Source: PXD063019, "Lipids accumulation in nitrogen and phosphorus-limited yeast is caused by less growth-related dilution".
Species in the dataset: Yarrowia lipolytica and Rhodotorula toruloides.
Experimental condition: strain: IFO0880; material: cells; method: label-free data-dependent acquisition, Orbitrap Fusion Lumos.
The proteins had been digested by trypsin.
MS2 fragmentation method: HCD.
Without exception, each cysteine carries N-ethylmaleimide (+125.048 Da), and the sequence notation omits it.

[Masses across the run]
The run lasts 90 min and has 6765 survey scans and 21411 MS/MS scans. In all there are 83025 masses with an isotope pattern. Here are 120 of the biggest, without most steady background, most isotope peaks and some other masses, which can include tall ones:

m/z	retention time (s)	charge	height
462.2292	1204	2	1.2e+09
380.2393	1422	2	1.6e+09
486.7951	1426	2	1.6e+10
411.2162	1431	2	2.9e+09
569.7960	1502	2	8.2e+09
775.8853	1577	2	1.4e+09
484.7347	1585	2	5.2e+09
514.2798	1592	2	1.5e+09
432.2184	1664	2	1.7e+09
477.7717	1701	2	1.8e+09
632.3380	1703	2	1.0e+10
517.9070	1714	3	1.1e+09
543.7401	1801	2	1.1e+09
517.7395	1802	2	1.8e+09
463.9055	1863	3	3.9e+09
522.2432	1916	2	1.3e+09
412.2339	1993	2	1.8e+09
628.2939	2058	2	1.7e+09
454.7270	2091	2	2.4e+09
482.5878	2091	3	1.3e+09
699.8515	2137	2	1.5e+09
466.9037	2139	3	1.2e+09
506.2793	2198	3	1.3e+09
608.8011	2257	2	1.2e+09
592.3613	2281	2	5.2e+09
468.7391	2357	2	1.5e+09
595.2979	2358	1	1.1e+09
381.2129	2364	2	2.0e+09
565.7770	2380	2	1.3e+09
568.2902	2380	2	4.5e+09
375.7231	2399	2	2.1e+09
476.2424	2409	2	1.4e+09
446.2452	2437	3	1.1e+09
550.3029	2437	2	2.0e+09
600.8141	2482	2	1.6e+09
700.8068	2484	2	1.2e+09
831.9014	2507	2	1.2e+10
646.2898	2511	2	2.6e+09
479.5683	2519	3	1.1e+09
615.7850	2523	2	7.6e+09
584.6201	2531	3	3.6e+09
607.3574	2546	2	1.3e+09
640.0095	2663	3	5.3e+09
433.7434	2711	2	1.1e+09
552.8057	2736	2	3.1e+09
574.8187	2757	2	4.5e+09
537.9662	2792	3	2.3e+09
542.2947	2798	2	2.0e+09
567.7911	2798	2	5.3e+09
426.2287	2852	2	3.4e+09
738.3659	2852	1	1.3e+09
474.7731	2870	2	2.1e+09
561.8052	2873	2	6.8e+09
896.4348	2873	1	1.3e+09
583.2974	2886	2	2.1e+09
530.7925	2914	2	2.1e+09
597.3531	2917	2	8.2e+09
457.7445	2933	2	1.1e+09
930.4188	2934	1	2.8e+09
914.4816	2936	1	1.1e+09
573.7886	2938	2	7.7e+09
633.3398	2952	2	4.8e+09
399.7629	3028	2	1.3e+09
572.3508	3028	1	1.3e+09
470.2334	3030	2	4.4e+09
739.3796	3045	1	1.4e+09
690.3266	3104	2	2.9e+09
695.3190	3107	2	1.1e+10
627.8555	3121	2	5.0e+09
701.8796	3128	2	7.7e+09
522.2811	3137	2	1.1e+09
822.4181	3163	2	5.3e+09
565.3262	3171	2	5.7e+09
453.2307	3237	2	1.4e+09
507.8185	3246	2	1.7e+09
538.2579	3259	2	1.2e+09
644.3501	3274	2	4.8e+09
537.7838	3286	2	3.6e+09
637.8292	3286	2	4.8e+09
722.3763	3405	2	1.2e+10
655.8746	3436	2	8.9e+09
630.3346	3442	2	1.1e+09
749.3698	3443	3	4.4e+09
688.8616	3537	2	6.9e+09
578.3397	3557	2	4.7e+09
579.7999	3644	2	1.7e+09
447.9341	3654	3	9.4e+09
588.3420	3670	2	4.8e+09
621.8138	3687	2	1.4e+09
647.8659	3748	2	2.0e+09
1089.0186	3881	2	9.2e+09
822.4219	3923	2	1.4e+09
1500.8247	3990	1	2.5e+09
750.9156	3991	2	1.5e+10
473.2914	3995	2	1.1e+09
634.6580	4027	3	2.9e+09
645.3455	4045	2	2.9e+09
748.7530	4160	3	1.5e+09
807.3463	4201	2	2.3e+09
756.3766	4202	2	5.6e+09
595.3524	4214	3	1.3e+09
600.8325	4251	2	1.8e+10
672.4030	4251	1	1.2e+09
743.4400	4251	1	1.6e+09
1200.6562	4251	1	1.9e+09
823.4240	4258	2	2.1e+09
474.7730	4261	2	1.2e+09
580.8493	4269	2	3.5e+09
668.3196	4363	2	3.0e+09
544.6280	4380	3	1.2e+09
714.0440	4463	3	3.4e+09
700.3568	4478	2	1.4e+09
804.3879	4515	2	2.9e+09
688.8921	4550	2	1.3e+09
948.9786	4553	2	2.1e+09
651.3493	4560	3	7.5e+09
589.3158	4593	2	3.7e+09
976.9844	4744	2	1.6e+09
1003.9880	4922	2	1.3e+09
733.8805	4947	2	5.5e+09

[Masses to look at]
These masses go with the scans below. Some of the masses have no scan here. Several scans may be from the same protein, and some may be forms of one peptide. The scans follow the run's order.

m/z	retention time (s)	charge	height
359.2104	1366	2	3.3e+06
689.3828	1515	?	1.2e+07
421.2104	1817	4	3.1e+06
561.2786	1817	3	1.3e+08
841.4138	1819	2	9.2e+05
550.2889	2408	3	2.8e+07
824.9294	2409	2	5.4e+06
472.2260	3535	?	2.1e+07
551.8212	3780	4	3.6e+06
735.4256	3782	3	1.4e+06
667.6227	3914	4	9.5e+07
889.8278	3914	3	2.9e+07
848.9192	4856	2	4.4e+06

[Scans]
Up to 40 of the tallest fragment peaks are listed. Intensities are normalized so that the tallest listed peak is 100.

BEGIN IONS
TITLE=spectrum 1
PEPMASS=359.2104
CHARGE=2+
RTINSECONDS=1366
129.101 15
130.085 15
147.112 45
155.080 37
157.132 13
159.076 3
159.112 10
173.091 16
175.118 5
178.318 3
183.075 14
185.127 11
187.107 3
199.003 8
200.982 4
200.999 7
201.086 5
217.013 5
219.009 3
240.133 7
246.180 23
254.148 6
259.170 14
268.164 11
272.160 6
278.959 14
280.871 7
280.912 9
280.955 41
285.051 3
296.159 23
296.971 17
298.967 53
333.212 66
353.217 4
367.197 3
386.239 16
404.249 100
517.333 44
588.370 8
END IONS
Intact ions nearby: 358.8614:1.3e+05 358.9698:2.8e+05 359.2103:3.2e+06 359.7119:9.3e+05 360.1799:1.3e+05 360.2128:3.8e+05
Fragment assignments: y1 +K 147.112, y2 +V 246.180, y3 +S 333.212, y4 +A 404.249, y5 +L 517.333, y5 2+ 259.170, y6 +A 588.370, b2 +EA 201.086, y1-H2O 129.101, y1-NH3 130.085, y4-H2O 386.239, b2-H2O 183.075, b3-H2O 296.159, b4-H2O 367.197, a2 173.091, int. AL-CO 157.132, int. AS 159.076, int. SV-CO 159.112, int. AL 185.127, int. SV 187.107, int. LAS-H2O 254.148, int. LAS 272.160
Best candidate: EALASVK (high, 99%)
Source protein: Pre-mRNA-processing factor 19 (FGENESH: predicted gene_1.769, A0A0K3C7T7)

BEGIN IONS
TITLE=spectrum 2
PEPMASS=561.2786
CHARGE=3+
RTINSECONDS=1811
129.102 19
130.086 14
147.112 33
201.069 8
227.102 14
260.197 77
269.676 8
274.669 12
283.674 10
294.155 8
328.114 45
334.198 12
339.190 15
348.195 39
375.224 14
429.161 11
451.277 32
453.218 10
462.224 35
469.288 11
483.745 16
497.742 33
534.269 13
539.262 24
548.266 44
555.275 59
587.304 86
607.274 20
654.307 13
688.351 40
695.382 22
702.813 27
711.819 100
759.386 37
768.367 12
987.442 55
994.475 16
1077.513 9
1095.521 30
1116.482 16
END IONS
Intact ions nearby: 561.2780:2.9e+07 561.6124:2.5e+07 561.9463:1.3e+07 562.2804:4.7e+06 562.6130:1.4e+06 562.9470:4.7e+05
Fragment assignments: y1 +K 147.112, y2 +I 260.197, y3 +D 375.224, y5 +PD 587.304, y5 2+ 294.155, y6 +T 688.351, y7 +A 759.386, y8 +C 987.442, y9 +E 1116.482, y10 2+ +P 607.274, b4 469.288, b5 2+ +P 283.674, b6 +E 695.382, b6 2+ 348.195, b7 2+ +C 462.224, b8 +A 994.475, b8 2+ 497.742, b9 +T 1095.521, b9 2+ 548.266, b11 2+ +PD 654.307, b12 2+ +D 711.819, b13 2+ +I 768.367, y1-H2O 129.102, y1-NH3 130.086, b4-H2O 451.277, b5-H2O 2+ 274.669, b6-H2O 2+ 339.190, b7-H2O 2+ 453.218, b9-H2O 1077.513, b9-H2O 2+ 539.262, b12-H2O 2+ 702.813, precursor-H2O 3+ 555.275, int. PE 227.102, int. PDD 328.114, int. TPDD 429.161
Best candidate: RKPSPECATPDDIK (high, 99%)
Source protein: Pre-mRNA-processing factor 19 (FGENESH: predicted gene_1.769, A0A0K3C7T7)

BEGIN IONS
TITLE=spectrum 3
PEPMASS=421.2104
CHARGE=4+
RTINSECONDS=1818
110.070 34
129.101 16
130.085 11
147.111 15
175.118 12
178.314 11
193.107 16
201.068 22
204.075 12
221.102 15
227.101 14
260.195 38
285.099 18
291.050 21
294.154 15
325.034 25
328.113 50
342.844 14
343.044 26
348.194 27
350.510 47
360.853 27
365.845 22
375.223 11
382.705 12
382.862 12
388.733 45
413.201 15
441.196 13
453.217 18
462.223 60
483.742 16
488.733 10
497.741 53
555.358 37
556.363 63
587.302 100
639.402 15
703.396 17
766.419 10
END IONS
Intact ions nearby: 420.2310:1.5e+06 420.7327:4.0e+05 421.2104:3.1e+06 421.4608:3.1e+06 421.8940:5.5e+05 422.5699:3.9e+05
Same neutral mass as scan 2, at another charge and at about the same time. The peaks in common include scan 2's b6 2+, b7 2+, b8 2+, y1, y2, y3, y5 and y5 2+.
Fragment assignments: y1 +K 147.111, y2 +I 260.195, y3 +D 375.223, y5 +PD 587.302, y5 2+ 294.154, b6 2+ 348.194, b7 2+ +C 462.223, b8 2+ +A 497.741, b9 3+ +T 365.845, y1-H2O 129.101, y1-NH3 130.085, b7-H2O 2+ 453.217, b8-H2O 2+ 488.733, int. PDD 328.113, int. PDDI 441.196
Best candidate: RKPSPECATPDDIK (high, 99%)
Source protein: Pre-mRNA-processing factor 19 (FGENESH: predicted gene_1.769, A0A0K3C7T7)

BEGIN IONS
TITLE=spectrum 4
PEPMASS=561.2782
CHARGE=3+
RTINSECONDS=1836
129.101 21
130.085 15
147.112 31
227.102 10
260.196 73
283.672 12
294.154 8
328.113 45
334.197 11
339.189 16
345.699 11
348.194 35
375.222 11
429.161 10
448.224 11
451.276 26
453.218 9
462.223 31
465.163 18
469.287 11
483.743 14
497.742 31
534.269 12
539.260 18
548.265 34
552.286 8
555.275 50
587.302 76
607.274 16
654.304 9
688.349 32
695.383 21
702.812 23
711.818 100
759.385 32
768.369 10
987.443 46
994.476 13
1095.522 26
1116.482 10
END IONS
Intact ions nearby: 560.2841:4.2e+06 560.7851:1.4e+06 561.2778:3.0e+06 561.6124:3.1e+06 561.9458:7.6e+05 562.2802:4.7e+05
The same neutral mass as scan 3, in a different charge state and at about the same time. The peaks in common include that scan's b6 2+, b7 2+, b8 2+, y1, y2, y3, y5 and y5 2+.
Fragment assignments: y1 +K 147.112, y2 +I 260.196, y3 +D 375.222, y5 +PD 587.302, y5 2+ 294.154, y6 +T 688.349, y7 +A 759.385, y8 +C 987.443, y9 +E 1116.482, y10 2+ +P 607.274, b4 469.287, b5 2+ +P 283.672, b6 +E 695.383, b6 2+ 348.194, b7 2+ +C 462.223, b8 +A 994.476, b8 2+ 497.742, b9 +T 1095.522, b9 2+ 548.265, b11 2+ +PD 654.304, b12 2+ +D 711.818, y1-H2O 129.101, y1-NH3 130.085, b4-H2O 451.276, b6-H2O 2+ 339.189, b7-H2O 2+ 453.218, b9-H2O 2+ 539.260, b12-H2O 2+ 702.812, precursor-H2O 3+ 555.275, int. PE 227.102, int. PDD 328.113, int. TPDD 429.161
Best candidate: RKPSPECATPDDIK (high, 99%)
Source protein: Pre-mRNA-processing factor 19 (FGENESH: predicted gene_1.769, A0A0K3C7T7)

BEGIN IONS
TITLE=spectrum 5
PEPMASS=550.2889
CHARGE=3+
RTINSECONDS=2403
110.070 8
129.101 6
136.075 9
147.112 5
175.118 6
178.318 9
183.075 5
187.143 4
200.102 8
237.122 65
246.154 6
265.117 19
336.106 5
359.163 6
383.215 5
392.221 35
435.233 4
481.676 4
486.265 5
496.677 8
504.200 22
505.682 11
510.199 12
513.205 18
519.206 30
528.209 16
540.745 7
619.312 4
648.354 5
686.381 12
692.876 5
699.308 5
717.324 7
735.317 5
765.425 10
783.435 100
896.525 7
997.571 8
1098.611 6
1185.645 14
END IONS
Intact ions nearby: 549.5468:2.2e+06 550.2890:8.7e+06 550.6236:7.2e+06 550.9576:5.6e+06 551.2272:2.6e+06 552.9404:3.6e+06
Fragment assignments: y1 +K 147.112, y4 +HTT 486.265, y6 +SL 686.381, y7 +P 783.435, y7 2+ 392.221, y8 +I 896.525, y9 +T 997.571, y10 +T 1098.611, y11 +S 1185.645, y13 2+ +AQ 692.876, b2 +TY 265.117, y1-H2O 129.101, y7-H2O 765.425, y7-H2O 2+ 383.215, y12-H2O 2+ 648.354, a2 237.122, int. AQ 200.102, int. PSLH 435.233, H immonium 110.070, Y immonium 136.075
Best candidate: TYAQSTTIPSLHTTK (high, 99%)
Source protein: Pre-mRNA-processing factor 19 (FGENESH: predicted gene_1.769, A0A0K3C7T7)

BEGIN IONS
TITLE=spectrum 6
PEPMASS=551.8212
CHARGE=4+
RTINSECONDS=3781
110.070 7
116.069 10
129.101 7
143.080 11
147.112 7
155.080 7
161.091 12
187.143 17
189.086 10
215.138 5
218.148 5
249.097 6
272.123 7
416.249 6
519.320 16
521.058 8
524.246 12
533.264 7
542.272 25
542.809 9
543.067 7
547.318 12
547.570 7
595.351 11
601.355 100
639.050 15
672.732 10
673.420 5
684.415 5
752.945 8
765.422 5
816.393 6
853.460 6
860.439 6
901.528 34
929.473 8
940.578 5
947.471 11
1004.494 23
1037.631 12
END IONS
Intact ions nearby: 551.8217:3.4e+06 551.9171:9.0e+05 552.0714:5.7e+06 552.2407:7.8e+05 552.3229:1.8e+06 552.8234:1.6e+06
Fragment assignments: y1 +K 147.112, y2 +A 218.148, y7 673.420, y10 +PGI 940.578, y11 +P 1037.631, y11 2+ 519.320, y14 2+ +TTK 684.415, y15 2+ +H 752.945, y18 2+ +PSL 901.528, y18 3+ 601.355, y19 3+ +I 639.050, y20 3+ +T 672.732, b2 +ST 189.086, y1-H2O 129.101, b3-H2O 272.123, a2 161.091, precursor-H2O 4+ 547.318, int. PG 155.080, int. TI-CO 187.143, int. TI 215.138, H immonium 110.070, precursor-H2O 4+ isotope 547.570
Best candidate: STTIPSLHTTKPPGISALALAK (fairly high, 90%)
Source protein: Pre-mRNA-processing factor 19 (FGENESH: predicted gene_1.769, A0A0K3C7T7)

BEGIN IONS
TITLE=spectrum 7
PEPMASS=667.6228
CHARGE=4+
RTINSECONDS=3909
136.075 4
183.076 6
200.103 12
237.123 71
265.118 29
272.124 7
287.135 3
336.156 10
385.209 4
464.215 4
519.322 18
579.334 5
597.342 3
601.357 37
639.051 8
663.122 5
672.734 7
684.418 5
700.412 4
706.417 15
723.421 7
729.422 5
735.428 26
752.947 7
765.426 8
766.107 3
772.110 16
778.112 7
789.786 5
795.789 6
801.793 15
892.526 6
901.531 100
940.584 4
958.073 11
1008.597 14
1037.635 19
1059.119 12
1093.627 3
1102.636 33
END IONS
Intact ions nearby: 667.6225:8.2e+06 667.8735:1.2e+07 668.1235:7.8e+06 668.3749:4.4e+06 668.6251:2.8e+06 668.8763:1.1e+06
Relative to scan 6, the neutral mass is about 463.21 Da heavier. Shared peaks include that scan's y11, y11 2+, y14 2+, y15 2+, y18 2+, y18 3+, y19 3+ and y20 3+.
Fragment assignments: y10 940.584, y11 +P 1037.635, y11 2+ 519.322, y14 2+ +TTK 684.418, y15 2+ +H 752.947, y18 2+ +PSL 901.531, y18 3+ 601.357, y19 2+ +I 958.073, y19 3+ 639.051, y20 2+ +T 1008.597, y20 3+ 672.734, y21 2+ +T 1059.119, y21 3+ 706.417, y22 2+ +S 1102.636, y22 3+ 735.428, y23 3+ +Q 778.112, y24 3+ +A 801.793, b2 +TY 265.118, b3 +A 336.156, b4 +Q 464.215, y18-H2O 2+ 892.526, y22-H2O 2+ 1093.627, a2 237.123, precursor-H2O 4+ 663.122, int. AQ 200.103, int. AQS 287.135, Y immonium 136.075
Best candidate: TYAQSTTIPSLHTTKPPGISALALAK (fairly high, 90%)
Source protein: Pre-mRNA-processing factor 19 (FGENESH: predicted gene_1.769, A0A0K3C7T7)

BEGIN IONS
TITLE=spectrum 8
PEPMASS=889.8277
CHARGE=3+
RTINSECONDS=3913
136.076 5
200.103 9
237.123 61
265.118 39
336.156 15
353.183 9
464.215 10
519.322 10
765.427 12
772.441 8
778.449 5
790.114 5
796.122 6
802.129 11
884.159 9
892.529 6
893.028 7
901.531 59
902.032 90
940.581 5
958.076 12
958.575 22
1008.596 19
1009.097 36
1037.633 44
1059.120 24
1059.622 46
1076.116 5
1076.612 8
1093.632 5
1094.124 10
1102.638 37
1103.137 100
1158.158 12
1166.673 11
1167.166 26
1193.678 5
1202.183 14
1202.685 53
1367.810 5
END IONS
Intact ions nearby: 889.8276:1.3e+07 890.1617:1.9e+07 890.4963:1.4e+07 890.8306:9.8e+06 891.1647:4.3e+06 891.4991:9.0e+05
The same neutral mass as scan 7, in a different charge state and at about the same time. Recurring here: scan 7's y10, y11, y11 2+, y18 2+, y19 2+, y20 2+, y21 2+ and y22 2+.
Fragment assignments: y10 940.581, y11 +P 1037.633, y11 2+ 519.322, y18 2+ 901.531, y19 2+ +I 958.076, y20 2+ +T 1008.596, y21 2+ +T 1059.120, y22 2+ +S 1102.638, y23 2+ +Q 1166.673, y24 2+ +A 1202.183, b2 +TY 265.118, b3 +A 336.156, b4 +Q 464.215, y18-H2O 2+ 892.529, y22-H2O 2+ 1093.632, y22-NH3 2+ 1094.124, y23-NH3 2+ 1158.158, y24-NH3 2+ 1193.678, a2 237.123, precursor-NH3 3+ 884.159, int. AQ 200.103, Y immonium 136.076, y18-H2O 2+ isotope 893.028, y18 2+ isotope 902.032, y19 2+ isotope 958.575, y20 2+ isotope 1009.097, y21 2+ isotope 1059.622, y23 2+ isotope 1167.166
Best candidate: TYAQSTTIPSLHTTKPPGISALALAK (fairly high, 90%)
Source protein: Pre-mRNA-processing factor 19 (FGENESH: predicted gene_1.769, A0A0K3C7T7)

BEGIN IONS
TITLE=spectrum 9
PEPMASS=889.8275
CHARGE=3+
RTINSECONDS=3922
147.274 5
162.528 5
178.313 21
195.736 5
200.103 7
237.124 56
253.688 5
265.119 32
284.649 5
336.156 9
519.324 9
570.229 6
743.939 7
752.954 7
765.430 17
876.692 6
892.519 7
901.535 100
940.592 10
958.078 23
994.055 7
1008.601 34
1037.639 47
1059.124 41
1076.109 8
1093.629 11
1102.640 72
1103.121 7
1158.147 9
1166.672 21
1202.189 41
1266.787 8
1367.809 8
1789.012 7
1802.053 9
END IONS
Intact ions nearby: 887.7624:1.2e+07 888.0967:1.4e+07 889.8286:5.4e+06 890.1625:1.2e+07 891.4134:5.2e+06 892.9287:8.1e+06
Same precursor as scan 8 and at about the same time. Recurring here: scan 8's y11 2+, y18 2+, y19 2+, y20 2+, y21 2+, y22 2+, y23 2+ and y24 2+.
Fragment assignments: y10 940.592, y11 +P 1037.639, y11 2+ 519.324, y13 +TK 1266.787, y15 2+ +HT 752.954, y18 +PSL 1802.053, y18 2+ 901.535, y19 2+ +I 958.078, y20 2+ +T 1008.601, y21 2+ +T 1059.124, y22 2+ +S 1102.640, y23 2+ +Q 1166.672, y24 2+ +A 1202.189, b2 +TY 265.119, b3 +A 336.156, y15-H2O 2+ 743.939, y22-H2O 2+ 1093.629, y23-NH3 2+ 1158.147, a2 237.124, int. AQ 200.103
Best candidate: TYAQSTTIPSLHTTKPPGISALALAK (fairly high, 90%)
Source protein: Pre-mRNA-processing factor 19 (FGENESH: predicted gene_1.769, A0A0K3C7T7)

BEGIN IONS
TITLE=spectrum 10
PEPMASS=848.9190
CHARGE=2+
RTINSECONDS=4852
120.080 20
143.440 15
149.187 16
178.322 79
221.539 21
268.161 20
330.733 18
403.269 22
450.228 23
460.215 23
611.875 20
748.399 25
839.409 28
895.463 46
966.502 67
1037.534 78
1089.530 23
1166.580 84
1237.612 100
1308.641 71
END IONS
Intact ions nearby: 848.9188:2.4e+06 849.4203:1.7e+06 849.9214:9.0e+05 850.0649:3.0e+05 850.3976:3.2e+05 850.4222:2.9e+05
Fragment assignments: y4 450.228, y7 +NAI 748.399, y8 +F 895.463, y9 +A 966.502, y10 +A 1037.534, y11 +E 1166.580, y12 +A 1237.612, y13 +A 1308.641, b5 460.215, F immonium 120.080
Best candidate: SGMLAAEAAFNAITSSR (high, 99%)
Source protein: electron-transferring-flavoprotein dehydrogenase (FGENESH: predicted gene_12.135, A0A0K3CKC2)

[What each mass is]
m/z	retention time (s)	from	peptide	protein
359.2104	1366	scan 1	EALASVK	Pre-mRNA-processing factor 19 (A0A0K3C7T7)
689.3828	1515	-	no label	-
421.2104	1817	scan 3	RKPSPECATPDDIK	Pre-mRNA-processing factor 19 (A0A0K3C7T7)
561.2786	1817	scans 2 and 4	RKPSPECATPDDIK	Pre-mRNA-processing factor 19 (A0A0K3C7T7)
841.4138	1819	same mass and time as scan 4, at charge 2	RKPSPECATPDDIK	Pre-mRNA-processing factor 19 (A0A0K3C7T7)
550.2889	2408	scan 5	TYAQSTTIPSLHTTK	Pre-mRNA-processing factor 19 (A0A0K3C7T7)
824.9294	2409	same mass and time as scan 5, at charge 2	TYAQSTTIPSLHTTK	Pre-mRNA-processing factor 19 (A0A0K3C7T7)
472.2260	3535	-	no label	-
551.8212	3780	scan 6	STTIPSLHTTKPPGISALALAK	Pre-mRNA-processing factor 19 (A0A0K3C7T7)
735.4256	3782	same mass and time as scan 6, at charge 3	STTIPSLHTTKPPGISALALAK	Pre-mRNA-processing factor 19 (A0A0K3C7T7)
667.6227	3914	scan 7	TYAQSTTIPSLHTTKPPGISALALAK	Pre-mRNA-processing factor 19 (A0A0K3C7T7)
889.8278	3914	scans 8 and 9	TYAQSTTIPSLHTTKPPGISALALAK	Pre-mRNA-processing factor 19 (A0A0K3C7T7)
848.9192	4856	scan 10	SGMLAAEAAFNAITSSR	electron-transferring-flavoprotein dehydrogenase (A0A0K3CKC2)

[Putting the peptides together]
- Scans 1, 2, 3, 4, 5, 6, 7, 8 and 9: 5 peptides of Pre-mRNA-processing factor 19 (FGENESH: predicted gene_1.769, A0A0K3C7T7). These scans cover residues 132-138 and 190-229 of its 1389 residues.